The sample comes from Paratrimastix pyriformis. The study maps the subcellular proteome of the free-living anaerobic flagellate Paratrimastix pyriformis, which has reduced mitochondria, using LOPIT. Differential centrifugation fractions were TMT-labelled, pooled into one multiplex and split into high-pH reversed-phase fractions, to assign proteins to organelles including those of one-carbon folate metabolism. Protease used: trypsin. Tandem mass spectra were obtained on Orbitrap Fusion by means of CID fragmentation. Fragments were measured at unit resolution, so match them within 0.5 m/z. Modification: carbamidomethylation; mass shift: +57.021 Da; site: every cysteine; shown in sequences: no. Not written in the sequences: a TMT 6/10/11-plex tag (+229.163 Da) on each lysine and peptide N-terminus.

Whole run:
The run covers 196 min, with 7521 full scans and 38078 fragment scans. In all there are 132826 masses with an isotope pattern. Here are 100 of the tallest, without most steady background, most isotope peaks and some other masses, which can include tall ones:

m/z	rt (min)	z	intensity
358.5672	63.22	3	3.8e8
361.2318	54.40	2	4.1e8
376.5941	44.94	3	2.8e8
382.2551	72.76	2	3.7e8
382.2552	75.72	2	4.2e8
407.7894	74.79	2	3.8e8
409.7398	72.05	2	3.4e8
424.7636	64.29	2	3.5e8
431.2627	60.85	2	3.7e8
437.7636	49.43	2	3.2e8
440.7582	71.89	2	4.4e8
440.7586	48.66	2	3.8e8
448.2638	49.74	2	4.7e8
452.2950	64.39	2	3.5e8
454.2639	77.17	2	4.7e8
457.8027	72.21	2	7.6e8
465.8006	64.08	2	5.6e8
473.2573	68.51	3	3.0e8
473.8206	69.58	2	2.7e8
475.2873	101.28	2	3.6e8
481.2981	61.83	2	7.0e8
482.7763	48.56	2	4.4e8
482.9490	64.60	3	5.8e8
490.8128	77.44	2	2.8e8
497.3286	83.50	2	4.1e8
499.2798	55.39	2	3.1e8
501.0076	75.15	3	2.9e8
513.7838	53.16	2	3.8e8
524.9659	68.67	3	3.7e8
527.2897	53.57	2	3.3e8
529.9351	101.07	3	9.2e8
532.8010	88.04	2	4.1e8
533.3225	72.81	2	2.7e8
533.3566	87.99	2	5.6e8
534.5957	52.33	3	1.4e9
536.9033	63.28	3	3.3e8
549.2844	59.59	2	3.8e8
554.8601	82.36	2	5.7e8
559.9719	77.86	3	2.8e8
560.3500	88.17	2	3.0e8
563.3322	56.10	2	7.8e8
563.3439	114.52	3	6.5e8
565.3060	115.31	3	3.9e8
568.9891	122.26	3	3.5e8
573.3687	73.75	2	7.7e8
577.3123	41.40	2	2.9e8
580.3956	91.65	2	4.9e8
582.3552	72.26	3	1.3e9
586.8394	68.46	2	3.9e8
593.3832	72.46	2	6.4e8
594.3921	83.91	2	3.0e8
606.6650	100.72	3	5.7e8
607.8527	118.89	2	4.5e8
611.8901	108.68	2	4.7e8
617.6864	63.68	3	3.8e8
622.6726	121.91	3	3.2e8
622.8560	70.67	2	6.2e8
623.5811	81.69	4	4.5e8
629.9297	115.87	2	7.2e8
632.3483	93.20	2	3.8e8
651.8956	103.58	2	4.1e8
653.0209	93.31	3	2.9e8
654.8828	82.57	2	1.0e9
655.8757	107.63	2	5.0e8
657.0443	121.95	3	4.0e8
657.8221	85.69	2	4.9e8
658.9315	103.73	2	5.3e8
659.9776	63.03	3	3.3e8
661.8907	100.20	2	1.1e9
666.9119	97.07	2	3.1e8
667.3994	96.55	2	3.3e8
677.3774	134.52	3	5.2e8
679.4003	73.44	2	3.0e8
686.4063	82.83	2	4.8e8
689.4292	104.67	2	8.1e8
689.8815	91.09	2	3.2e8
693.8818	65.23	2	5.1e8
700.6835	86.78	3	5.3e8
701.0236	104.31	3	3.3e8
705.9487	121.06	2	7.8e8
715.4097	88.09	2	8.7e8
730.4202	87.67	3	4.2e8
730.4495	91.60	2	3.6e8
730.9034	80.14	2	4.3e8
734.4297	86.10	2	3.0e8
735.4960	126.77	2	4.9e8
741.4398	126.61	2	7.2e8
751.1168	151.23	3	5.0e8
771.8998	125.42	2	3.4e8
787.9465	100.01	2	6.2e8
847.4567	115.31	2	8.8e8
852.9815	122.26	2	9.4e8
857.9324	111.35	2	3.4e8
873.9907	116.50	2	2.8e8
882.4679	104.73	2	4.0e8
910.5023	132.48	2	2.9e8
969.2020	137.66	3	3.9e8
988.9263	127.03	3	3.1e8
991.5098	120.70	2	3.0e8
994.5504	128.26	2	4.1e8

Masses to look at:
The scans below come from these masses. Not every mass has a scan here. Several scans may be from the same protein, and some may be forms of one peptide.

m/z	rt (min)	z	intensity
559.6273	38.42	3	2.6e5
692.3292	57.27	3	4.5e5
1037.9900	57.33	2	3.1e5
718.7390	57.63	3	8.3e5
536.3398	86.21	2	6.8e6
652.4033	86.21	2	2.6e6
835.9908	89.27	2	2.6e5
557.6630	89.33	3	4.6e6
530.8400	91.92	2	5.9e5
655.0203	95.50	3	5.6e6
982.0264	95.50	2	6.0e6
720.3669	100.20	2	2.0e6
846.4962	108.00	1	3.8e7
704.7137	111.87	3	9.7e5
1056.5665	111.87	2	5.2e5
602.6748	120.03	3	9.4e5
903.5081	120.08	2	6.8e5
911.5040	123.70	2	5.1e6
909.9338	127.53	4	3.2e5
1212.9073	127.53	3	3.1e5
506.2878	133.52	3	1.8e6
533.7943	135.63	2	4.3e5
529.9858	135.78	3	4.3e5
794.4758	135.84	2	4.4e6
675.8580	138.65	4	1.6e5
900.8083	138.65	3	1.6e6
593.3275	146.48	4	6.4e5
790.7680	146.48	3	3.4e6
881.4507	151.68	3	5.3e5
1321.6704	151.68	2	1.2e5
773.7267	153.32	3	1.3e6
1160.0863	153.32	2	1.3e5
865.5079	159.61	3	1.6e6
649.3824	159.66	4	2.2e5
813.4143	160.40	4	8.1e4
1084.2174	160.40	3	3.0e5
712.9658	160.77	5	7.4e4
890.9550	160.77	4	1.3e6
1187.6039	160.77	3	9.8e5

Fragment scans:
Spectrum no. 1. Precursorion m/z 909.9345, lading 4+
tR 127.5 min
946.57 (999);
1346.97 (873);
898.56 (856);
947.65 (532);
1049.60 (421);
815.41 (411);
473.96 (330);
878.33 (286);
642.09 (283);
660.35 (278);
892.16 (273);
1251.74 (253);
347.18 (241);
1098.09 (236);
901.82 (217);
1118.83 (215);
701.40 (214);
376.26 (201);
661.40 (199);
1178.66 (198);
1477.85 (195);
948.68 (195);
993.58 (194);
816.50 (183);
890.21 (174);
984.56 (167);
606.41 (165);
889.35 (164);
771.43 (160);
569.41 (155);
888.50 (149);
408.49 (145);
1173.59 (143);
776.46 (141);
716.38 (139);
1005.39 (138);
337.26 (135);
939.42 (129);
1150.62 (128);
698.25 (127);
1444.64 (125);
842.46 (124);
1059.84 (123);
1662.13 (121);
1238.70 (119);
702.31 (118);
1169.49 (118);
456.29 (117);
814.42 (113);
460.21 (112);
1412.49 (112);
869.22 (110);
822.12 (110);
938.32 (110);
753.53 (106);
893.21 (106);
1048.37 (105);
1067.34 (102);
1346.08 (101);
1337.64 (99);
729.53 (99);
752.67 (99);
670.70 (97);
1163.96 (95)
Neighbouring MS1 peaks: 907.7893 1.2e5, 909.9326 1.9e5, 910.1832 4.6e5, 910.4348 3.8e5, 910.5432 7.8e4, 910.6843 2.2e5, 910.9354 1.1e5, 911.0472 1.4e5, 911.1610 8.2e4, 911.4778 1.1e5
ID: VAQTSVMPPAAPTATTGDEEAAEDEDYSLLDGR (strong, 90%)
Source protein: Nuclear pore complex protein Nup98-Nup96 (PAPYR_6845, A0ABQ8ULG2)
Fragment annotation: 347.18 -> y3; 460.21 -> y4; 660.35 -> y6; 938.32 -> y8; 1067.34 -> y9; 1346.08 -> y26++; 716.38 -> b5; 815.41 -> b6; 946.57 -> b7; 473.96 -> b7++; 1163.96 -> b22++; 816.50 -> b6 isotope; 947.65 -> b7 isotope

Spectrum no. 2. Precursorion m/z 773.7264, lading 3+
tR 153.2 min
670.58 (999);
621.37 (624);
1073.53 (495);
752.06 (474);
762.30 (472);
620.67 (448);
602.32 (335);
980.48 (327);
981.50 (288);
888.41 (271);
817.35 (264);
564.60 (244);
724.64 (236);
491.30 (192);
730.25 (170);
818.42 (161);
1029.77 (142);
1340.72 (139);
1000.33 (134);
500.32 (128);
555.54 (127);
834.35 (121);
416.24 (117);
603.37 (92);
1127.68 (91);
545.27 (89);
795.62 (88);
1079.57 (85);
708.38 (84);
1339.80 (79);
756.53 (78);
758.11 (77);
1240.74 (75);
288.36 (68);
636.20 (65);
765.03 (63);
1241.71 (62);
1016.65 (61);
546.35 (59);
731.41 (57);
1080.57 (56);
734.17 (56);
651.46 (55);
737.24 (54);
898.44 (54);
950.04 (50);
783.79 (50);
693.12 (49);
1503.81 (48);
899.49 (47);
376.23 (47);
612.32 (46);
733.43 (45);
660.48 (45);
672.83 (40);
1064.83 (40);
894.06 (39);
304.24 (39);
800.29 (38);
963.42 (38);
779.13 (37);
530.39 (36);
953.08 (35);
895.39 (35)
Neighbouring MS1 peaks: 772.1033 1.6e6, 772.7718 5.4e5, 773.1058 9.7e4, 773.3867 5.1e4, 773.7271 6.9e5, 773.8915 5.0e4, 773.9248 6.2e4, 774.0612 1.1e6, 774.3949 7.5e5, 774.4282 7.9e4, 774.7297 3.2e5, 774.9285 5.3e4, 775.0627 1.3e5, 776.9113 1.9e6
ID: MFQDFTQLVYSQGEQLR (very strong, 99%)
Source protein: Syntaxin 5 (PAPYR_2339, A0ABQ8USI1)
Fragment annotation: 416.24 -> y3; 545.27 -> y4; 602.32 -> y5; 730.25 -> y6; 817.35 -> y7; 980.48 -> y8; 1079.57 -> y9; 636.20 -> b3; 898.44 -> b5; 500.32 -> b6++; 1127.68 -> b7; 1240.74 -> b8; 620.67 -> b8++; 1339.80 -> b9; 670.58 -> b9++; 752.06 -> b10++; 795.62 -> b11++; 888.41 -> b13++; 1016.65 -> b15++; 1073.53 -> b16++; 800.29 -> y7-NH3; 963.42 -> y8-NH3; 733.43 -> b4-H2O; 603.37 -> y5 isotope; 731.41 -> y6 isotope; 818.42 -> y7 isotope; 1080.57 -> y9 isotope; 1241.71 -> b8 isotope

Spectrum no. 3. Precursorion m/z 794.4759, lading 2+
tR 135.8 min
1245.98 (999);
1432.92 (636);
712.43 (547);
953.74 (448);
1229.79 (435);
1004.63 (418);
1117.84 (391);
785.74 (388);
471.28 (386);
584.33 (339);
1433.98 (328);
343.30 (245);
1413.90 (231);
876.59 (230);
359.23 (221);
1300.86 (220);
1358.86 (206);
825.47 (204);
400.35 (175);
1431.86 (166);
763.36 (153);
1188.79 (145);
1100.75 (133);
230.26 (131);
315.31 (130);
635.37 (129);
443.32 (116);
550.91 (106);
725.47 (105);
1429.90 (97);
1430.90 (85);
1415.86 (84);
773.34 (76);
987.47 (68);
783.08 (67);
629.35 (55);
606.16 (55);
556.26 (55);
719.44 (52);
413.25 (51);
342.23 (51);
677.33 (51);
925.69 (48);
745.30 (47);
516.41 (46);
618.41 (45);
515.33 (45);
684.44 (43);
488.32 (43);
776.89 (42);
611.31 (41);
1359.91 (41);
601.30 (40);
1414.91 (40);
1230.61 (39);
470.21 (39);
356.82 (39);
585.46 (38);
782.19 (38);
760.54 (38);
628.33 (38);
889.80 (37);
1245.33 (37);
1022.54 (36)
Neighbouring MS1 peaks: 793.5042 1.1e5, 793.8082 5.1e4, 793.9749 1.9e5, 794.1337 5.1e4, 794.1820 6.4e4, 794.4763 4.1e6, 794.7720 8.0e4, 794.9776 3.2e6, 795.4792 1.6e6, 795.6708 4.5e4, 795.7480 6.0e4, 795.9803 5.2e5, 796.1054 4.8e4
ID: LGALQLQFEALR (very strong, 99%)
Source protein: Pre-mRNA-splicing factor cef-1 (PAPYR_7033, A0ABQ8UDV5)
Fragment annotation: 359.23 -> y3; 488.32 -> y4; 635.37 -> y5; 763.36 -> y6; 876.59 -> y7; 1004.63 -> y8; 1117.84 -> y9; 1188.79 -> y10; 1245.98 -> y11; 343.30 -> b1; 400.35 -> b2; 471.28 -> b3; 584.33 -> b4; 712.43 -> b5; 825.47 -> b6; 953.74 -> b7; 1100.75 -> b8; 1229.79 -> b9; 1300.86 -> b10; 1413.90 -> b11; 342.23 -> y3-NH3; 470.21 -> y4-H2O; 618.41 -> y5-NH3; 987.47 -> y8-NH3; 315.31 -> a1; 443.32 -> a3; 684.44 -> a5; 925.69 -> a7; 785.74 -> parent-H2O++; 585.46 -> b4 isotope; 1230.61 -> b9 isotope; 1414.91 -> b11 isotope

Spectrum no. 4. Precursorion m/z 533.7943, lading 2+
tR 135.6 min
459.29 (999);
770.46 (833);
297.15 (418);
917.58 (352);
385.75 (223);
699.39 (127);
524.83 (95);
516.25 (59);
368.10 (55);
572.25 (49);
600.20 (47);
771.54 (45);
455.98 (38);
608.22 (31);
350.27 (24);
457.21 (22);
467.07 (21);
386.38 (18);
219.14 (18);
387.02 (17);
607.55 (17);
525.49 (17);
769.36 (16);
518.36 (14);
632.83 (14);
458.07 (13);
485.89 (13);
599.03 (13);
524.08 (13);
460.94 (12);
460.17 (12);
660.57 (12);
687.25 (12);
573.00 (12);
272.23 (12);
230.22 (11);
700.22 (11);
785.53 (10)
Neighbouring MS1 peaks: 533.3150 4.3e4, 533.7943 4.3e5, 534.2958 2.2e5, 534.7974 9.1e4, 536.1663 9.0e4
ID: LEQVAFM (strong, 95%)
Source protein: L-type lectin-like domain-containing protein (PAPYR_3401, A0ABQ8URN2)
Fragment annotation: 297.15 -> y2; 368.10 -> y3; 467.07 -> y4; 600.20 -> b3; 699.39 -> b4; 770.46 -> b5; 917.58 -> b6; 572.25 -> a3; 524.83 -> parent-H2O++; 700.22 -> b4 isotope; 771.54 -> b5 isotope

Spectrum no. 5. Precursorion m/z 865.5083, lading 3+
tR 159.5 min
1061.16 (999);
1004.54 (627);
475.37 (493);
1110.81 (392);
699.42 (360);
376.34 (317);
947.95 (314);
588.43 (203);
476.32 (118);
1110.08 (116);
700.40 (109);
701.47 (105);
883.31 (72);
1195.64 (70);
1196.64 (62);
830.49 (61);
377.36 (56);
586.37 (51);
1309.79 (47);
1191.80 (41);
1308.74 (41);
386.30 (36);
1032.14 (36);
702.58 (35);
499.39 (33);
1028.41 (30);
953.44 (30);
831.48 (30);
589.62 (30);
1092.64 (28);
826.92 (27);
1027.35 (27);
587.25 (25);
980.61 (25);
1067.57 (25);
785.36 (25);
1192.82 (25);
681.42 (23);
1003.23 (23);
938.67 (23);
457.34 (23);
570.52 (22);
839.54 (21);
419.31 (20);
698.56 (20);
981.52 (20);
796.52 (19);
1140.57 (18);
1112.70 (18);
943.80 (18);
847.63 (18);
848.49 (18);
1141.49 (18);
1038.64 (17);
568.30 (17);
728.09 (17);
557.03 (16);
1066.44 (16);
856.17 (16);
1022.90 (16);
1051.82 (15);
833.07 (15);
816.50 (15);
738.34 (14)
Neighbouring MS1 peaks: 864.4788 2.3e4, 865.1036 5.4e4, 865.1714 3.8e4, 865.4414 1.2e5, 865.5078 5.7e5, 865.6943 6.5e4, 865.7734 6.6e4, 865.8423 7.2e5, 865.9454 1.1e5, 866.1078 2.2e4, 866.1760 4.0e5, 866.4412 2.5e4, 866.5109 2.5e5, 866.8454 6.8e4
ID: GVLSLPAPQVSDEELELIVK (very strong, 99%)
Source protein: Pre-mRNA-splicing factor cef-1 (PAPYR_7033, A0ABQ8UDV5)
Fragment annotation: 376.34 -> y1; 475.37 -> y2; 588.43 -> y3; 830.49 -> y5; 386.30 -> b2; 499.39 -> b3; 586.37 -> b4; 699.42 -> b5; 796.52 -> b6; 1092.64 -> b9; 1191.80 -> b10; 947.95 -> b16++; 1004.54 -> b17++; 1110.08 -> b19++; 457.34 -> y2-H2O; 570.52 -> y3-H2O; 681.42 -> b5-H2O; 938.67 -> b16-H2O++; 839.54 -> a7; 377.36 -> y1 isotope; 476.32 -> y2 isotope; 587.25 -> b4 isotope; 589.62 -> y3 isotope; 700.40 -> b5 isotope; 831.48 -> y5 isotope; 1192.82 -> b10 isotope

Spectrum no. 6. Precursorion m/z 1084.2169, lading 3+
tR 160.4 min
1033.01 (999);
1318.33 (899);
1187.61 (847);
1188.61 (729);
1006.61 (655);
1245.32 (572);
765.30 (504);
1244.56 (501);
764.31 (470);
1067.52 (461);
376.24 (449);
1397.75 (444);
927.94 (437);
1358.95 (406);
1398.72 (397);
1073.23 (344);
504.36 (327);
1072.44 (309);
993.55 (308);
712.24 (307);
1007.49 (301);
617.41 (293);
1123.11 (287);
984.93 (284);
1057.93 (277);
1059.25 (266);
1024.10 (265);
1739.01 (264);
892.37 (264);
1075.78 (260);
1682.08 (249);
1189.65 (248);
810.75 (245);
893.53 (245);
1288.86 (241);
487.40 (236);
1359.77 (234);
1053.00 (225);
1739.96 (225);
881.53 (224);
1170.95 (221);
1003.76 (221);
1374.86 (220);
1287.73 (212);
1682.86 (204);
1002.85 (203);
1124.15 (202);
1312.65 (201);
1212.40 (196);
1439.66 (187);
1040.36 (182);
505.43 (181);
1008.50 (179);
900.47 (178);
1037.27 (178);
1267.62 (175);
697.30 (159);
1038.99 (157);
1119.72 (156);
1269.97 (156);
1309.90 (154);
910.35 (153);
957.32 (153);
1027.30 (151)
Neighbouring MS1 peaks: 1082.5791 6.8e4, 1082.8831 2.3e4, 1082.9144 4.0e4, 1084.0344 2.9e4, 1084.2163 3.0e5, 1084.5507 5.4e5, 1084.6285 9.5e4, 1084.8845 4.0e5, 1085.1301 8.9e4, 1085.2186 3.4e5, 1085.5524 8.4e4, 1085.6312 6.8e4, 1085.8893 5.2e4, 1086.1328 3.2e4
ID: GFYDTSGETPITNDQEFLNQFLQK (very strong, 99%)
Source protein: Pre-mRNA-splicing factor cef-1 (PAPYR_7033, A0ABQ8UDV5)
Fragment annotation: 376.24 -> y1; 504.36 -> y2; 617.41 -> y3; 764.31 -> y4; 892.37 -> y5; 1006.61 -> y6; 1119.72 -> y7; 927.94 -> y13++; 1033.01 -> y15++; 1269.97 -> y20++; 712.24 -> b4; 900.47 -> b6; 957.32 -> b7; 1187.61 -> b9; 1397.75 -> b11; 1123.11 -> b18++; 1244.56 -> b20++; 487.40 -> y2-NH3; 1170.95 -> b19-H2O++; 1007.49 -> y6 isotope; 1188.61 -> b9 isotope; 1398.72 -> b11 isotope

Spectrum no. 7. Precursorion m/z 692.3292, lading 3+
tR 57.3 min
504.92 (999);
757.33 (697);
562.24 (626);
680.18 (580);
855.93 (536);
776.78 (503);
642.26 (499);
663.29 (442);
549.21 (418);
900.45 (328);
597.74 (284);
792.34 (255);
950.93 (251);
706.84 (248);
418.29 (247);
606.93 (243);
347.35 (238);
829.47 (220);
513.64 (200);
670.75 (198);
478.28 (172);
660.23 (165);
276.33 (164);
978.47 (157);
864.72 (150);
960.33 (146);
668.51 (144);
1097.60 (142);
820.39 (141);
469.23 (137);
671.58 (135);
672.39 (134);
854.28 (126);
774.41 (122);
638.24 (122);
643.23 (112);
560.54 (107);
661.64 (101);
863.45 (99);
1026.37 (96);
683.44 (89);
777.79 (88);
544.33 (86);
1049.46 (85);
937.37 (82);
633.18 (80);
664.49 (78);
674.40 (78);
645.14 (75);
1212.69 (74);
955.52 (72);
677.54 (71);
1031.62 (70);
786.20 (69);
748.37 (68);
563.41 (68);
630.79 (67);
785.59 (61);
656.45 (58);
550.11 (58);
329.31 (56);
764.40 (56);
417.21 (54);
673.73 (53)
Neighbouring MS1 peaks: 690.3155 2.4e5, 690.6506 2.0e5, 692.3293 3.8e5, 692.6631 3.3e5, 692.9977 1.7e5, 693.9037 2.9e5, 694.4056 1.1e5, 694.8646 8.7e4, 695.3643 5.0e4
ID: TGYSSETAADAETGSAATR (very strong, 99%)
Source protein: Pre-mRNA-splicing factor cef-1 (PAPYR_7033, A0ABQ8UDV5)
Fragment annotation: 347.35 -> y3; 418.29 -> y4; 562.24 -> y6; 663.29 -> y7; 792.34 -> y8; 863.45 -> y9; 978.47 -> y10; 1049.46 -> y11; 638.24 -> b4; 854.28 -> b6; 955.52 -> b7; 1026.37 -> b8; 1097.60 -> b9; 549.21 -> b9++; 1212.69 -> b10; 606.93 -> b10++; 642.26 -> b11++; 706.84 -> b12++; 757.33 -> b13++; 829.47 -> b15++; 900.45 -> b17++; 950.93 -> b18++; 329.31 -> y3-H2O; 544.33 -> y6-H2O; 774.41 -> y8-H2O; 937.37 -> b7-H2O; 597.74 -> b10-H2O++; 748.37 -> b13-H2O++; 776.78 -> b14-H2O++; 820.39 -> b15-H2O++; 855.93 -> b16-H2O++; 276.33 -> y2 or b3++; 504.92 -> y5 or b8-H2O++; 563.41 -> y6 isotope; 664.49 -> y7 isotope

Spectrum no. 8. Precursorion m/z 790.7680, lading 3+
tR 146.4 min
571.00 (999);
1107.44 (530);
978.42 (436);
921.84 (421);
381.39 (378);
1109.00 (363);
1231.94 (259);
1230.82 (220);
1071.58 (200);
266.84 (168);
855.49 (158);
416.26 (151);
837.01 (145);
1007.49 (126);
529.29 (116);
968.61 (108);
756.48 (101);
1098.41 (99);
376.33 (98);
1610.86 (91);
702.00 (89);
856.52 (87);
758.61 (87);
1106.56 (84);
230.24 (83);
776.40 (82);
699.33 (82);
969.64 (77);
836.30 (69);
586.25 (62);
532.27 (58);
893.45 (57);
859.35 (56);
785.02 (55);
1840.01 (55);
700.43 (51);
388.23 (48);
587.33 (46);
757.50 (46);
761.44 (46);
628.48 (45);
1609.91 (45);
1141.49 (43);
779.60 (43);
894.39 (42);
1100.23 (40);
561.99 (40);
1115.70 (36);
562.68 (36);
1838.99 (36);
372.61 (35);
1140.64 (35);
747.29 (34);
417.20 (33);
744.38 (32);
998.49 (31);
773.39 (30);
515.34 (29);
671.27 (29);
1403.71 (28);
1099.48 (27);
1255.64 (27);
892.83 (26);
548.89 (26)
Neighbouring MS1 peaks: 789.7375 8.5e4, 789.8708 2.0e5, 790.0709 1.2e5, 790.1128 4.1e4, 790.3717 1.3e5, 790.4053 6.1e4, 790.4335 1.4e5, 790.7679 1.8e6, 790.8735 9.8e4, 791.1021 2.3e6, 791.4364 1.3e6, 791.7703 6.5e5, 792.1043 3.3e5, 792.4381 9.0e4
ID: WLGLGVIFDTYDNDRK (very strong, 99%)
Source protein: L-type lectin-like domain-containing protein (PAPYR_3401, A0ABQ8URN2)
Fragment annotation: 376.33 -> y1; 532.27 -> y2; 266.84 -> y2++; 761.44 -> y4; 381.39 -> y4++; 1140.64 -> y7; 571.00 -> y7++; 1255.64 -> y8; 628.48 -> y8++; 702.00 -> y9++; 758.61 -> y10++; 836.30 -> y12++; 893.45 -> y13++; 921.84 -> y14++; 978.42 -> y15++; 416.26 -> b1; 529.29 -> b2; 586.25 -> b3; 699.33 -> b4; 756.48 -> b5; 855.49 -> b6; 968.61 -> b7; 1115.70 -> b8; 1230.82 -> b9; 1609.91 -> b12; 1838.99 -> b14; 998.49 -> b15++; 515.34 -> y2-NH3; 744.38 -> y4-NH3; 388.23 -> a1; 785.02 -> parent-H2O+++; 417.20 -> b1 isotope; 757.50 -> b5 isotope; 856.52 -> b6 isotope; 969.64 -> b7 isotope

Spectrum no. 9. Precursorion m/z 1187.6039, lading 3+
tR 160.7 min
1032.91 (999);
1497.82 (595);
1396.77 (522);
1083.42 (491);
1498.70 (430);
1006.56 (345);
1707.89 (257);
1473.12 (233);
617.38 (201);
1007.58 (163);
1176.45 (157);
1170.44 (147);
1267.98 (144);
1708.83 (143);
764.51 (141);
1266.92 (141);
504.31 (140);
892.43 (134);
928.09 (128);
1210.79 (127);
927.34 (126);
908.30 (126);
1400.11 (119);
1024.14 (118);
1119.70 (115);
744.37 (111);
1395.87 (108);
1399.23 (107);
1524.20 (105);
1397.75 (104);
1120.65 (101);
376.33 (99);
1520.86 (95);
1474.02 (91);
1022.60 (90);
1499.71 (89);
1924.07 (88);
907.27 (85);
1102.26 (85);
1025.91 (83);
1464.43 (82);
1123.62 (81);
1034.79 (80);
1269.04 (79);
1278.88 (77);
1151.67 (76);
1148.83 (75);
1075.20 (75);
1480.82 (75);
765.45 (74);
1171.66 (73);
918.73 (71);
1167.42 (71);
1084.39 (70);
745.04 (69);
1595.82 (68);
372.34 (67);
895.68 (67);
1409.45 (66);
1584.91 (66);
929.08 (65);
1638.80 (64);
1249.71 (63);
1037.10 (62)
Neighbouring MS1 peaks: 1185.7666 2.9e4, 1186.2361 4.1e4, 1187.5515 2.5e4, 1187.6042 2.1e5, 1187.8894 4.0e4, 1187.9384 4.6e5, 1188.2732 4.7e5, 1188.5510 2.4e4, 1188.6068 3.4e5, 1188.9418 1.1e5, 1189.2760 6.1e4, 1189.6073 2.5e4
Against scan 6, the neutral mass is about 310.16 Da heavier. The peaks in common include scan 6's y1, y2, y3, y4, y5, y6, y7 and y15++. Shifted by that mass, divided by the ion's charge: that scan's b4 to 1022.60 (b8 here), b9 to 1497.82 (b13 here), b11 to 1707.89 (b15 here), b20++ to 1399.23 (b24++ here).
ID: AAPAGFYDTSGETPITNDQEFLNQFLQK (very strong, 99%)
Source protein: Pre-mRNA-splicing factor cef-1 (PAPYR_7033, A0ABQ8UDV5)
Fragment annotation: 376.33 -> y1; 504.31 -> y2; 617.38 -> y3; 764.51 -> y4; 892.43 -> y5; 1006.56 -> y6; 1119.70 -> y7; 1266.92 -> y8; 1395.87 -> y9; 1638.80 -> y11; 1032.91 -> y15++; 1176.45 -> y18++; 1409.45 -> y22++; 372.34 -> b2; 744.37 -> b6; 1022.60 -> b8; 1123.62 -> b9; 1396.77 -> b12; 1497.82 -> b13; 1707.89 -> b15; 1399.23 -> b24++; 1473.12 -> b25++; 1083.42 -> y16++ or b19++; 1210.79 -> b10 or y19-H2O++; 765.45 -> y4 isotope; 1007.58 -> y6 isotope; 1120.65 -> y7 isotope; 1397.75 -> b12 isotope; 1498.70 -> b13 isotope; 1708.83 -> b15 isotope

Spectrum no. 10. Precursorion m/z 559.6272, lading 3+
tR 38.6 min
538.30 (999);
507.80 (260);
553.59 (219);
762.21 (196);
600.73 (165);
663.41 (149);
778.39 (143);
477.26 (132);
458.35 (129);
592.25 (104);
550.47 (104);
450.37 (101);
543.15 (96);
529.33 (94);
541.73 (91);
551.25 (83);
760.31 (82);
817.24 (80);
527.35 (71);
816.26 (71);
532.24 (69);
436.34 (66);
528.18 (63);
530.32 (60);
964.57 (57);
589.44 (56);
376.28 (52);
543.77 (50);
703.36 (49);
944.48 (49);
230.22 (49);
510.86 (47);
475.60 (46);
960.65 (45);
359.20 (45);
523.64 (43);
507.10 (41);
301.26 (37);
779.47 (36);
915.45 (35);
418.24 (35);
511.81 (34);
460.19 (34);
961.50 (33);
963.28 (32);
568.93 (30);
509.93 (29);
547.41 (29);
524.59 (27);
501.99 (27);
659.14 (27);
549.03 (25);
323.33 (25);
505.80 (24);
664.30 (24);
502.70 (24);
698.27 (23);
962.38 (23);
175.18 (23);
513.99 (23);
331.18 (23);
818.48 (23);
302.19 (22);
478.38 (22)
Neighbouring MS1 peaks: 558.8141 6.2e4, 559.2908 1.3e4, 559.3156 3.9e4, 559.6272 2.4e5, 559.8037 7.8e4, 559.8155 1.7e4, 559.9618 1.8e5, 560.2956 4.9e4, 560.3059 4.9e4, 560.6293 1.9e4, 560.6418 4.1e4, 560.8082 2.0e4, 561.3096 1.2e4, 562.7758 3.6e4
ID: AM(+15.99)SQVHDADTK (very strong, 99%)
Source protein: L-type lectin-like domain-containing protein (PAPYR_3401, A0ABQ8URN2)
Fragment annotation: 376.28 -> y1; 477.26 -> y2; 592.25 -> y3; 778.39 -> y5; 915.45 -> y6; 458.35 -> y6++; 301.26 -> b1; 762.21 -> b5; 450.37 -> b6++; 543.15 -> b8++; 600.73 -> b9++; 760.31 -> y5-H2O; 507.80 -> y7++ or b7++; 663.41 -> y4 or b4; 553.59 -> parent-H2O+++; 478.38 -> y2 isotope; 779.47 -> y5 isotope

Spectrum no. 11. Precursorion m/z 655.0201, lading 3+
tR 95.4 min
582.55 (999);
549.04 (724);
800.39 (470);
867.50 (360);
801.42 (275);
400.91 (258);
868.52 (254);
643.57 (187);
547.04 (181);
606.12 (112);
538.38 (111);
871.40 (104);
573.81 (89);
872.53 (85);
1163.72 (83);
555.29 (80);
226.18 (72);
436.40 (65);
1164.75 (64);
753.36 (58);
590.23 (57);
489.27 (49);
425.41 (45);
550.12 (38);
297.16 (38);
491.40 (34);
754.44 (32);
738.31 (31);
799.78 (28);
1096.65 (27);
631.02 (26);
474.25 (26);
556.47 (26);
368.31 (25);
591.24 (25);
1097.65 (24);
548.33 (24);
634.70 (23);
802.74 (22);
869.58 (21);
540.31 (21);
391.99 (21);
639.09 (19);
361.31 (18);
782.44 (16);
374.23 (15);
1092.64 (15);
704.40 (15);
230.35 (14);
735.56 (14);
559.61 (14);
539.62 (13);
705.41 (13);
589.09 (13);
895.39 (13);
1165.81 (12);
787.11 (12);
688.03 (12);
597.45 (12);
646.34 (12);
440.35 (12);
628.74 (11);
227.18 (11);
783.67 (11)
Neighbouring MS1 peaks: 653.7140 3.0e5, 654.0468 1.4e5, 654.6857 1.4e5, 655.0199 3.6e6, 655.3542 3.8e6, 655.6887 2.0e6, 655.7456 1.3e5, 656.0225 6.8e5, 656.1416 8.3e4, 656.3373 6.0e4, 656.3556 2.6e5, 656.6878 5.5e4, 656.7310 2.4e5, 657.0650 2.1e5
ID: PLDPTNPQAPLTDAQR (very strong, 99%)
Source protein: L-type lectin-like domain-containing protein (PAPYR_3401, A0ABQ8URN2)
Fragment annotation: 489.27 -> y4; 590.23 -> y5; 800.39 -> y7; 400.91 -> y7++; 871.40 -> y8; 436.40 -> y8++; 1096.65 -> y10; 549.04 -> y10++; 606.12 -> y11++; 555.29 -> b3; 753.36 -> b5; 867.50 -> b6; 547.04 -> b8++; 1163.72 -> b9; 582.55 -> b9++; 631.02 -> b10++; 491.40 -> y9-H2O++; 573.81 -> b9-H2O++ or b9-NH3++; 556.47 -> b3 isotope; 591.24 -> y5 isotope; 754.44 -> b5 isotope; 801.42 -> y7 isotope; 868.52 -> b6 isotope; 1164.75 -> b9 isotope

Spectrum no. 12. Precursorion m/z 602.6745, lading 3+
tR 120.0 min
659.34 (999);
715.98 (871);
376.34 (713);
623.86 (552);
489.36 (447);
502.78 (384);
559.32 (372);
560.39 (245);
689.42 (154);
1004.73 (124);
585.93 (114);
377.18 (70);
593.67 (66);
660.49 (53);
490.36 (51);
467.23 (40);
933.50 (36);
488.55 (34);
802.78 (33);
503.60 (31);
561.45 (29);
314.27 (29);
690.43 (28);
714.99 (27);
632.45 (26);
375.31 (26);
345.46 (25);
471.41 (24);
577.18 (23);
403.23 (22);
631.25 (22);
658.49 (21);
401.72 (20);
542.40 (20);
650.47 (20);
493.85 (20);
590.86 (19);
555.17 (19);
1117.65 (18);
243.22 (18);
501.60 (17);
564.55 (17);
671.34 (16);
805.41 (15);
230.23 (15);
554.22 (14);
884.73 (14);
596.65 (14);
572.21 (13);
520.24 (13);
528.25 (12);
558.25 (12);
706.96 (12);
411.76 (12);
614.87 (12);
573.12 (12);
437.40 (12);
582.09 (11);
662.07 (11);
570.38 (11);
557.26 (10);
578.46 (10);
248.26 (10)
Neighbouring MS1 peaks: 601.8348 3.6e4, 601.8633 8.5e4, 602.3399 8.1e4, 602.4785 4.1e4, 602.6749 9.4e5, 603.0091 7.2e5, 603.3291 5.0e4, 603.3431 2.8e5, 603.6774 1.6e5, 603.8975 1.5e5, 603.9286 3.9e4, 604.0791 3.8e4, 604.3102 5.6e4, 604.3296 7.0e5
ID: EAM(+15.99)LDQALEAIK (very strong, 99%)
Source protein: L-type lectin-like domain-containing protein (PAPYR_3401, A0ABQ8URN2)
Fragment annotation: 376.34 -> y1; 489.36 -> y2; 345.46 -> y4++; 401.72 -> y5++; 690.43 -> b4; 933.50 -> b6; 467.23 -> b6++; 1004.73 -> b7; 502.78 -> b7++; 1117.65 -> b8; 623.86 -> b9++; 659.34 -> b10++; 715.98 -> b11++; 471.41 -> y2-H2O; 377.18 -> y1 isotope; 490.36 -> y2 isotope

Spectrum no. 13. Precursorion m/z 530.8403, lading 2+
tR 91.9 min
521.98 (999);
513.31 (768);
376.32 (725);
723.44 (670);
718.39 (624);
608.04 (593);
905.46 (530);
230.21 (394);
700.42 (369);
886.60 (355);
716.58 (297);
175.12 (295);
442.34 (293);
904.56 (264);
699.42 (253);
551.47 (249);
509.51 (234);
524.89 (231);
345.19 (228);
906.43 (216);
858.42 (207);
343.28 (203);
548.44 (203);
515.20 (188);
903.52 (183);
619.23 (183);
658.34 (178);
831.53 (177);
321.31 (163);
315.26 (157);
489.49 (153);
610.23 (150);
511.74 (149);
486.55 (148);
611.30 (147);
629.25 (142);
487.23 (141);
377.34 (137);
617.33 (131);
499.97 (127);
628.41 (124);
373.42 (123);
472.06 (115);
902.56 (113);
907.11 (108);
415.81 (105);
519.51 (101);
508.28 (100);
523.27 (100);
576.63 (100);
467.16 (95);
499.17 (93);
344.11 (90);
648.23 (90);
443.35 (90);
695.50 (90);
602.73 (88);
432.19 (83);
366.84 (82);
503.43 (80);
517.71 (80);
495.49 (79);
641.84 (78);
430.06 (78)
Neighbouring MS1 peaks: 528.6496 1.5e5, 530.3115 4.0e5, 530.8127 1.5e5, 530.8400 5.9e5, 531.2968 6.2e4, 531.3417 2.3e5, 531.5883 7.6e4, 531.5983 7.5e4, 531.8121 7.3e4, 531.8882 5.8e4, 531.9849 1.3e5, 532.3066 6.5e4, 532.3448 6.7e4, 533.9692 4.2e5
ID: LVAPLYR (strong, 90%)
Source protein: HAD hydrolase (PAPYR_7712, A0ABQ8UC96)
Fragment annotation: 175.12 -> y1; 548.44 -> y4; 619.23 -> y5; 718.39 -> y6; 343.28 -> b1; 442.34 -> b2; 513.31 -> b3; 723.44 -> b5; 886.60 -> b6; 495.49 -> b3-H2O; 315.26 -> a1; 521.98 -> parent-H2O++; 443.35 -> b2 isotope

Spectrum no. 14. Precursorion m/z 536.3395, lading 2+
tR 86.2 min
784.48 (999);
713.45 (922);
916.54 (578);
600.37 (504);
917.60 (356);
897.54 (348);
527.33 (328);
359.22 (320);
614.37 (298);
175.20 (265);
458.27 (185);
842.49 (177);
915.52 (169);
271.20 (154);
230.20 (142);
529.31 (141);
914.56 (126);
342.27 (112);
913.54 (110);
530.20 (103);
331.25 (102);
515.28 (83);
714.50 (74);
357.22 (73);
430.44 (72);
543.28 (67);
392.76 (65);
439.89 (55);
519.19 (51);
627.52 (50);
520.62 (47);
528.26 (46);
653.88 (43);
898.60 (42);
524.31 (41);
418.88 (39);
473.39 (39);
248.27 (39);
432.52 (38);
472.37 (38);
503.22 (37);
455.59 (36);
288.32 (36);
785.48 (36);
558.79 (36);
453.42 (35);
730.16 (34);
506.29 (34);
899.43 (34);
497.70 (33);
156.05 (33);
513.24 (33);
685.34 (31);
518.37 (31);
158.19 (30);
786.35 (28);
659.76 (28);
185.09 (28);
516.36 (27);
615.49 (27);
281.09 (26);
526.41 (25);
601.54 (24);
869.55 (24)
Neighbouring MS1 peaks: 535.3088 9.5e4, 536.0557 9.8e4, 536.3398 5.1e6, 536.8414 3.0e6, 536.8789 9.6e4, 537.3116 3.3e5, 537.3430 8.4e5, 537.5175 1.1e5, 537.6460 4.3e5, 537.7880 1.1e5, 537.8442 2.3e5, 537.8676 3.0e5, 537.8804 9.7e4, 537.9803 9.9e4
ID: EVAALALR (very strong, 98%)
Source protein: Pre-mRNA-splicing factor cef-1 (PAPYR_7033, A0ABQ8UDV5)
Fragment annotation: 175.20 -> y1; 288.32 -> y2; 472.37 -> y4; 543.28 -> y5; 614.37 -> y6; 713.45 -> y7; 458.27 -> b2; 529.31 -> b3; 600.37 -> b4; 784.48 -> b6; 897.54 -> b7; 158.19 -> y1-NH3; 271.20 -> y2-NH3; 342.27 -> y3-NH3; 526.41 -> y5-NH3; 331.25 -> a1; 869.55 -> a7; 359.22 -> y3 or b1; 527.33 -> parent-H2O++; 601.54 -> b4 isotope; 615.49 -> y6 isotope; 714.50 -> y7 isotope; 785.48 -> b6 isotope; 898.60 -> b7 isotope

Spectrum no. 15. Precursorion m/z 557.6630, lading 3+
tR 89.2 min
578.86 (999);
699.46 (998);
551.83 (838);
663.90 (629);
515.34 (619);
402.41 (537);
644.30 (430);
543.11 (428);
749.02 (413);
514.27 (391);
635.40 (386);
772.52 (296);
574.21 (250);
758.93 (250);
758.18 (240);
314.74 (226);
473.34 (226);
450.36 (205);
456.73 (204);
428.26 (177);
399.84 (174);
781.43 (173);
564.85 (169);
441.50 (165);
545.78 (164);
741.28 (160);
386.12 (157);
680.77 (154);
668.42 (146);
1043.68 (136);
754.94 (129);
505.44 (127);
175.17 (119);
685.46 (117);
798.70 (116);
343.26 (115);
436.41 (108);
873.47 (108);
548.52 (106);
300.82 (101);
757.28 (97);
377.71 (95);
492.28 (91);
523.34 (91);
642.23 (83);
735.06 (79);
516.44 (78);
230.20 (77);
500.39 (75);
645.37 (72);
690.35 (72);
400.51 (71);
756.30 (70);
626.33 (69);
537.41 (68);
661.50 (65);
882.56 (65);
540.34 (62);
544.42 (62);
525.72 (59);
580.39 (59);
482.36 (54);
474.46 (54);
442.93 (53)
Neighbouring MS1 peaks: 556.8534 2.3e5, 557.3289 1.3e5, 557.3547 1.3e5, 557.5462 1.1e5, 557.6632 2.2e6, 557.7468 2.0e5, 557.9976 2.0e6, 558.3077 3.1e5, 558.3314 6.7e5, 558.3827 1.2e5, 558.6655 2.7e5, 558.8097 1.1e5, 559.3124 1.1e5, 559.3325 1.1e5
ID: RLEGLTQELGAVR (very strong, 99%)
Source protein: Pre-mRNA-splicing factor cef-1 (PAPYR_7033, A0ABQ8UDV5)
Fragment annotation: 175.17 -> y1; 402.41 -> y4; 515.34 -> y5; 644.30 -> y6; 772.52 -> y7; 873.47 -> y8; 1043.68 -> y10; 386.12 -> b1; 314.74 -> b3++; 685.46 -> b4; 343.26 -> b4++; 798.70 -> b5; 399.84 -> b5++; 450.36 -> b6++; 514.27 -> b7++; 578.86 -> b8++; 635.40 -> b9++; 663.90 -> b10++; 699.46 -> b11++; 749.02 -> b12++; 482.36 -> b2-NH3; 668.42 -> b4-NH3; 781.43 -> b5-NH3; 882.56 -> b6-NH3; 441.50 -> b6-H2O++; 505.44 -> b7-H2O++; 690.35 -> b11-H2O++; 551.83 -> parent-H2O+++; 516.44 -> y5 isotope; 645.37 -> y6 isotope

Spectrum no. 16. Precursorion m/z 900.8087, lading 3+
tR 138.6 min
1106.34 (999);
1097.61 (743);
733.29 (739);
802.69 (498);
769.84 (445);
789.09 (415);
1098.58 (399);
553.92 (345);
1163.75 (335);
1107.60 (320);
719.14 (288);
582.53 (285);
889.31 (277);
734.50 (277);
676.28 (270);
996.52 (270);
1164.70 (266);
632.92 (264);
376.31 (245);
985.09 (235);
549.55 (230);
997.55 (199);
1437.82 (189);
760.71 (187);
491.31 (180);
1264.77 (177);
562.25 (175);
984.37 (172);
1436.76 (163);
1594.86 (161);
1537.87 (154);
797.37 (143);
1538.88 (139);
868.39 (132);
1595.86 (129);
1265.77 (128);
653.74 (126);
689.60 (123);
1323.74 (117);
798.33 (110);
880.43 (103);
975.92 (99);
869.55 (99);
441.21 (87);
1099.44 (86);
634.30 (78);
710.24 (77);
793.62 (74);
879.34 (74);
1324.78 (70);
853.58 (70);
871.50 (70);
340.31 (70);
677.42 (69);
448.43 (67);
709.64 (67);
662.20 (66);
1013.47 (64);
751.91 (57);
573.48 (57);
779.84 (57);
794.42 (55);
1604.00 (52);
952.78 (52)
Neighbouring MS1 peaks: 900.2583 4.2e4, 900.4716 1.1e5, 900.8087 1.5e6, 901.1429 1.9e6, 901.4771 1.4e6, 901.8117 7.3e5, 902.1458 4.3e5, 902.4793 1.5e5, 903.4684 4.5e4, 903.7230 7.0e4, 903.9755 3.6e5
ID: AFWYAQTPEITGPIYGNADK (very strong, 99%)
Source protein: L-type lectin-like domain-containing protein (PAPYR_3401, A0ABQ8URN2)
Fragment annotation: 376.31 -> y1; 491.31 -> y2; 562.25 -> y3; 676.28 -> y4; 733.29 -> y5; 553.92 -> y8++; 1163.75 -> y9; 582.53 -> y9++; 1264.77 -> y10; 632.92 -> y10++; 689.60 -> y11++; 1604.00 -> y13; 802.69 -> y13++; 952.78 -> y16++; 448.43 -> b2; 634.30 -> b3; 797.37 -> b4; 868.39 -> b5; 996.52 -> b6; 1097.61 -> b7; 549.55 -> b7++; 1323.74 -> b9; 1436.76 -> b10; 719.14 -> b10++; 1537.87 -> b11; 769.84 -> b11++; 1594.86 -> b12; 984.37 -> b15++; 879.34 -> y6-NH3; 793.62 -> y13-H2O++; 789.09 -> b12-H2O++; 677.42 -> y4 isotope; 997.55 -> b6 isotope; 1098.58 -> b7 isotope; 1164.70 -> y9 isotope; 1265.77 -> y10 isotope; 1324.78 -> b9 isotope; 1538.88 -> b11 isotope; 1595.86 -> b12 isotope

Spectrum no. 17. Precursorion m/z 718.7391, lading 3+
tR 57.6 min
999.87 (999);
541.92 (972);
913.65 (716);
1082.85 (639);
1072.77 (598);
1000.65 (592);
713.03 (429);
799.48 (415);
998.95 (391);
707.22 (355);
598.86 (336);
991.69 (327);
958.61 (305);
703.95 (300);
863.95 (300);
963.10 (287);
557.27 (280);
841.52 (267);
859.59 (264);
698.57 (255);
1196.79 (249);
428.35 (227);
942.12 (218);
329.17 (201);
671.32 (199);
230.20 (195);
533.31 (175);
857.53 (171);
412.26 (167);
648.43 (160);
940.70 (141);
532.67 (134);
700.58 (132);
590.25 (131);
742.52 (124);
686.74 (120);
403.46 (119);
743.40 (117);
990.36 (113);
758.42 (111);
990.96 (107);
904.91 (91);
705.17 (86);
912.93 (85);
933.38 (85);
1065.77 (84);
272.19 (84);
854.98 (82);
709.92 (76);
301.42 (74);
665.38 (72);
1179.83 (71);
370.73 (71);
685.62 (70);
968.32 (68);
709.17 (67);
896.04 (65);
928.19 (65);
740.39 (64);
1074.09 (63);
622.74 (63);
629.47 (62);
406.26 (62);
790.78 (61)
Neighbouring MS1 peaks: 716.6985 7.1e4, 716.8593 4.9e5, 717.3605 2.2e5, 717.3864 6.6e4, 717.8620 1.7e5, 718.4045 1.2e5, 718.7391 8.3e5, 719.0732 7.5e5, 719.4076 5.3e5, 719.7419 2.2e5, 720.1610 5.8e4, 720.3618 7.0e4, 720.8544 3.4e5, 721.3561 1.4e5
ID: VVENSTVNPQNNKPR (very strong, 99%)
Source protein: Peptidyl-prolyl cis-trans isomerase (PAPYR_9188, A0ABQ8UCK2)
Fragment annotation: 272.19 -> y2; 629.47 -> y3; 857.53 -> y5; 1082.85 -> y7; 541.92 -> y7++; 1196.79 -> y8; 598.86 -> y8++; 648.43 -> y9++; 742.52 -> y11++; 799.48 -> y12++; 863.95 -> y13++; 913.65 -> y14++; 329.17 -> b1; 428.35 -> b2; 557.27 -> b3; 671.32 -> b4; 758.42 -> b5; 859.59 -> b6; 958.61 -> b7; 1072.77 -> b8; 942.12 -> b13++; 990.96 -> b14++; 1179.83 -> y8-NH3; 854.98 -> y13-H2O++; 740.39 -> b5-H2O; 841.52 -> b6-H2O; 301.42 -> a1; 713.03 -> parent-H2O+++

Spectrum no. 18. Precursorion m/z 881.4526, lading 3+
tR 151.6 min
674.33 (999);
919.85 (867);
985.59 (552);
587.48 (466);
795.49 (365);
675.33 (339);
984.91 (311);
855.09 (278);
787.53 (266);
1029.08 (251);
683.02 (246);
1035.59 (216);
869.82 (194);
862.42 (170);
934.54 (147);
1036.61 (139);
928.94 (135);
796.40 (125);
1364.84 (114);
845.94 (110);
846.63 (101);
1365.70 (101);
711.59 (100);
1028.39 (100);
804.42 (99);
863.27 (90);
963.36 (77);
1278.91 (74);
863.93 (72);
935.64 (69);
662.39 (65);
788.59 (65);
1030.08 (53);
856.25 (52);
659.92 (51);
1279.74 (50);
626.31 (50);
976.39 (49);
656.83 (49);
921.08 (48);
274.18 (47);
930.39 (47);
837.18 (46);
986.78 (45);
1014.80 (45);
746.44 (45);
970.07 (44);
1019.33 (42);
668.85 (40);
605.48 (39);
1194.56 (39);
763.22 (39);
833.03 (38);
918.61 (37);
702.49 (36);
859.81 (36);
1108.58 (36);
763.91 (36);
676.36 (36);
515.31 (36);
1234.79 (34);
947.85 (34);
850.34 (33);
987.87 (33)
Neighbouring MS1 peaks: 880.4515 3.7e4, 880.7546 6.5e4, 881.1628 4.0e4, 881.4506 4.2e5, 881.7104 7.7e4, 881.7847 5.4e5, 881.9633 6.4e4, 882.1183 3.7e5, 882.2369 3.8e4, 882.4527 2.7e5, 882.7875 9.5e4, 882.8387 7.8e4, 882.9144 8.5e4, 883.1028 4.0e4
ID: VADFTVGCDGIGSVTFLSPTDVR (very strong, 99%)
Source protein: Nuclear pore complex protein Nup98-Nup96 (PAPYR_6845, A0ABQ8ULG2)
Fragment annotation: 274.18 -> y2; 587.48 -> y5; 674.33 -> y6; 787.53 -> y7; 934.54 -> y8; 1035.59 -> y9; 1278.91 -> y12; 515.31 -> b3; 662.39 -> b4; 1194.56 -> b9; 1364.84 -> b11; 683.02 -> b11++; 711.59 -> b12++; 804.42 -> b14++; 855.09 -> b15++; 928.94 -> b16++; 984.91 -> b17++; 1028.39 -> b18++; 1234.79 -> b22++; 702.49 -> b12-H2O++; 795.49 -> b14-H2O++; 845.94 -> b15-H2O++; 862.42 -> b6 or y16++; 919.85 -> b16-H2O++ or b7; 675.33 -> y6 isotope; 788.59 -> y7 isotope; 935.64 -> y8 isotope; 1036.61 -> y9 isotope; 1279.74 -> y12 isotope; 1365.70 -> b11 isotope

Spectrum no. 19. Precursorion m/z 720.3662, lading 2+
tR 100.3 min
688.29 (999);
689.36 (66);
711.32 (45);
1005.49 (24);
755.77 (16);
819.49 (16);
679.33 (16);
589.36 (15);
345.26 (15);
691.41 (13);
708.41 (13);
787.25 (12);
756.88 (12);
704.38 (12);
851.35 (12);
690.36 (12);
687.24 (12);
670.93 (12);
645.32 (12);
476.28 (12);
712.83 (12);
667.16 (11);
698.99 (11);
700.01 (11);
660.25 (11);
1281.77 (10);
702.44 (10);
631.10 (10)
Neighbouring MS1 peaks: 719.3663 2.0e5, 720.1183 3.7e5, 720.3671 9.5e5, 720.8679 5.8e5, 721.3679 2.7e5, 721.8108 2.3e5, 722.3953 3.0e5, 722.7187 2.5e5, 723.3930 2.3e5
ID: DMIVMGEM(+15.99)IR (very strong, 99%)
Source protein: L-type lectin-like domain-containing protein (PAPYR_3401, A0ABQ8URN2)
Fragment annotation: 688.29 -> b4; 819.49 -> b5; 1005.49 -> b7; 711.32 -> parent-H2O++; 689.36 -> b4 isotope

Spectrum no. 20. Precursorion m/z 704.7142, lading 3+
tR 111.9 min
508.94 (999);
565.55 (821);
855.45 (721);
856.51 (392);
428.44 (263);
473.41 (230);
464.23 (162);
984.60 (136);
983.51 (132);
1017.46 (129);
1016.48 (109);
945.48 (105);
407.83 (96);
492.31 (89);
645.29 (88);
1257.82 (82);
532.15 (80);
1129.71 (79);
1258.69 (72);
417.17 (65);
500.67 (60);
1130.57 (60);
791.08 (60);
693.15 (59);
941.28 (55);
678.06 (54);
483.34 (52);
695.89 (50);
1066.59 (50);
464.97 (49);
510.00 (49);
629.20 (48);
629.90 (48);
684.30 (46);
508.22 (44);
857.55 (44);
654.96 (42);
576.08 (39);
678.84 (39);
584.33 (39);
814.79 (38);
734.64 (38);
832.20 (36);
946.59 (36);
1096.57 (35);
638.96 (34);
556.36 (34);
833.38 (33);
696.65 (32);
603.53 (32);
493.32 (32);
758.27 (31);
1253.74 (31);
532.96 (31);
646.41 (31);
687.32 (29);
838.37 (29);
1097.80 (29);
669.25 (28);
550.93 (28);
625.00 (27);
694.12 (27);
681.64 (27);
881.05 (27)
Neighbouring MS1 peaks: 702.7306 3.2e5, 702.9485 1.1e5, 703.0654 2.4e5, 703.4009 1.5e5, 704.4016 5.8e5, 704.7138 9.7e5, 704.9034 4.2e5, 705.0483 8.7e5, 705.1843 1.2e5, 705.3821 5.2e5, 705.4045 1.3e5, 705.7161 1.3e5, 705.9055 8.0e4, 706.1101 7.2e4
ID: DNASQSLAIQPILDNAGR (very strong, 99%)
Source protein: Cytochrome b5 domain-containing protein 1 (PAPYR_8714, A0ABQ8UER9)
Fragment annotation: 417.17 -> y4; 532.15 -> y5; 645.29 -> y6; 855.45 -> y8; 428.44 -> y8++; 983.51 -> y9; 492.31 -> y9++; 1096.57 -> y10; 584.33 -> y11++; 945.48 -> b7; 473.41 -> b7++; 1016.48 -> b8; 508.94 -> b8++; 1129.71 -> b9; 565.55 -> b9++; 1257.82 -> b10; 791.08 -> b13++; 532.96 -> y5 isotope; 646.41 -> y6 isotope; 856.51 -> y8 isotope; 946.59 -> b7 isotope; 1130.57 -> b9 isotope; 1258.69 -> b10 isotope

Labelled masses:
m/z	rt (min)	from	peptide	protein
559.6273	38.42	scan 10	AM(+15.99)SQVHDADTK	L-type lectin-like domain-containing protein (A0ABQ8URN2)
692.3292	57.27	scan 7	TGYSSETAADAETGSAATR	Pre-mRNA-splicing factor cef-1 (A0ABQ8UDV5)
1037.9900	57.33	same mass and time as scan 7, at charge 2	TGYSSETAADAETGSAATR	Pre-mRNA-splicing factor cef-1 (A0ABQ8UDV5)
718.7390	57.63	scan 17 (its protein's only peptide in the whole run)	VVENSTVNPQNNKPR	Peptidyl-prolyl cis-trans isomerase (A0ABQ8UCK2) (rests on one peptide)
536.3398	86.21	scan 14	EVAALALR	Pre-mRNA-splicing factor cef-1 (A0ABQ8UDV5)
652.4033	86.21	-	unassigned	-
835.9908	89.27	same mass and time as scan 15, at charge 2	RLEGLTQELGAVR	Pre-mRNA-splicing factor cef-1 (A0ABQ8UDV5)
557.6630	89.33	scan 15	RLEGLTQELGAVR	Pre-mRNA-splicing factor cef-1 (A0ABQ8UDV5)
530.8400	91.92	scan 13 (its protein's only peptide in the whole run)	LVAPLYR	HAD hydrolase (A0ABQ8UC96) (rests on one peptide)
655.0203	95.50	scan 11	PLDPTNPQAPLTDAQR	L-type lectin-like domain-containing protein (A0ABQ8URN2)
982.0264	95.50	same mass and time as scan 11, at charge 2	PLDPTNPQAPLTDAQR	L-type lectin-like domain-containing protein (A0ABQ8URN2)
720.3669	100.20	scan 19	DMIVMGEM(+15.99)IR	L-type lectin-like domain-containing protein (A0ABQ8URN2)
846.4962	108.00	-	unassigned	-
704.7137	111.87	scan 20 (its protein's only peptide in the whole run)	DNASQSLAIQPILDNAGR	Cytochrome b5 domain-containing protein 1 (A0ABQ8UER9) (rests on one peptide)
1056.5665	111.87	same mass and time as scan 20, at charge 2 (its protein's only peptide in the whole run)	DNASQSLAIQPILDNAGR	Cytochrome b5 domain-containing protein 1 (A0ABQ8UER9) (rests on one peptide)
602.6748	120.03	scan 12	EAM(+15.99)LDQALEAIK	L-type lectin-like domain-containing protein (A0ABQ8URN2)
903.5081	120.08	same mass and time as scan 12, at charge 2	EAM(+15.99)LDQALEAIK	L-type lectin-like domain-containing protein (A0ABQ8URN2)
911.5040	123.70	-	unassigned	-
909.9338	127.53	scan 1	VAQTSVMPPAAPTATTGDEEAAEDEDYSLLDGR	Nuclear pore complex protein Nup98-Nup96 (A0ABQ8ULG2)
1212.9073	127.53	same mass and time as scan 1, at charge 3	VAQTSVMPPAAPTATTGDEEAAEDEDYSLLDGR	Nuclear pore complex protein Nup98-Nup96 (A0ABQ8ULG2)
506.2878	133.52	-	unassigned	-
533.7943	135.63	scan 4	LEQVAFM	L-type lectin-like domain-containing protein (A0ABQ8URN2)
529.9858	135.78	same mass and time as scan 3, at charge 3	LGALQLQFEALR	Pre-mRNA-splicing factor cef-1 (A0ABQ8UDV5)
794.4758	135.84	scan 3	LGALQLQFEALR	Pre-mRNA-splicing factor cef-1 (A0ABQ8UDV5)
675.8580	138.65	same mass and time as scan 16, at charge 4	AFWYAQTPEITGPIYGNADK	L-type lectin-like domain-containing protein (A0ABQ8URN2)
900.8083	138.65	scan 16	AFWYAQTPEITGPIYGNADK	L-type lectin-like domain-containing protein (A0ABQ8URN2)
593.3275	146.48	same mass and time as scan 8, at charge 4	WLGLGVIFDTYDNDRK	L-type lectin-like domain-containing protein (A0ABQ8URN2)
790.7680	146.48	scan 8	WLGLGVIFDTYDNDRK	L-type lectin-like domain-containing protein (A0ABQ8URN2)
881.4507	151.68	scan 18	VADFTVGCDGIGSVTFLSPTDVR	Nuclear pore complex protein Nup98-Nup96 (A0ABQ8ULG2)
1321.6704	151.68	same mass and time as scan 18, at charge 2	VADFTVGCDGIGSVTFLSPTDVR	Nuclear pore complex protein Nup98-Nup96 (A0ABQ8ULG2)
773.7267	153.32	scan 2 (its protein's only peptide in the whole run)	MFQDFTQLVYSQGEQLR	Syntaxin 5 (A0ABQ8USI1) (rests on one peptide)
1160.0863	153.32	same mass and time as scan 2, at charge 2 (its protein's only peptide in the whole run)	MFQDFTQLVYSQGEQLR	Syntaxin 5 (A0ABQ8USI1) (rests on one peptide)
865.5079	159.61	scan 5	GVLSLPAPQVSDEELELIVK	Pre-mRNA-splicing factor cef-1 (A0ABQ8UDV5)
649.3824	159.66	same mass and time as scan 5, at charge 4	GVLSLPAPQVSDEELELIVK	Pre-mRNA-splicing factor cef-1 (A0ABQ8UDV5)
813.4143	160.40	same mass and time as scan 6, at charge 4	GFYDTSGETPITNDQEFLNQFLQK	Pre-mRNA-splicing factor cef-1 (A0ABQ8UDV5)
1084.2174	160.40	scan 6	GFYDTSGETPITNDQEFLNQFLQK	Pre-mRNA-splicing factor cef-1 (A0ABQ8UDV5)
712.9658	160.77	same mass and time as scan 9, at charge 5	AAPAGFYDTSGETPITNDQEFLNQFLQK	Pre-mRNA-splicing factor cef-1 (A0ABQ8UDV5)
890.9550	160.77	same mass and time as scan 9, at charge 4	AAPAGFYDTSGETPITNDQEFLNQFLQK	Pre-mRNA-splicing factor cef-1 (A0ABQ8UDV5)
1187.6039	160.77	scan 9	AAPAGFYDTSGETPITNDQEFLNQFLQK	Pre-mRNA-splicing factor cef-1 (A0ABQ8UDV5)

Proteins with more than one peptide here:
- Scans 1 and 18: 2 peptides of Nuclear pore complex protein Nup98-Nup96 (PAPYR_6845, A0ABQ8ULG2). These scans cover residues 1167-1189 and 2043-2075 of its 2661 residues.
- Scans 3, 5, 6, 7, 9, 14 and 15: 7 peptides of Pre-mRNA-splicing factor cef-1 (PAPYR_7033, A0ABQ8UDV5). These scans cover residues 197-224, 274-312, 534-541, 627-638 and 704-716 of its 771 residues.
- Scans 4, 8, 10, 11, 12, 16 and 19: 7 peptides of L-type lectin-like domain-containing protein (PAPYR_3401, A0ABQ8URN2). These scans cover residues 110-145, 300-311, 320-342, 349-358 and 390-400 of its 502 residues.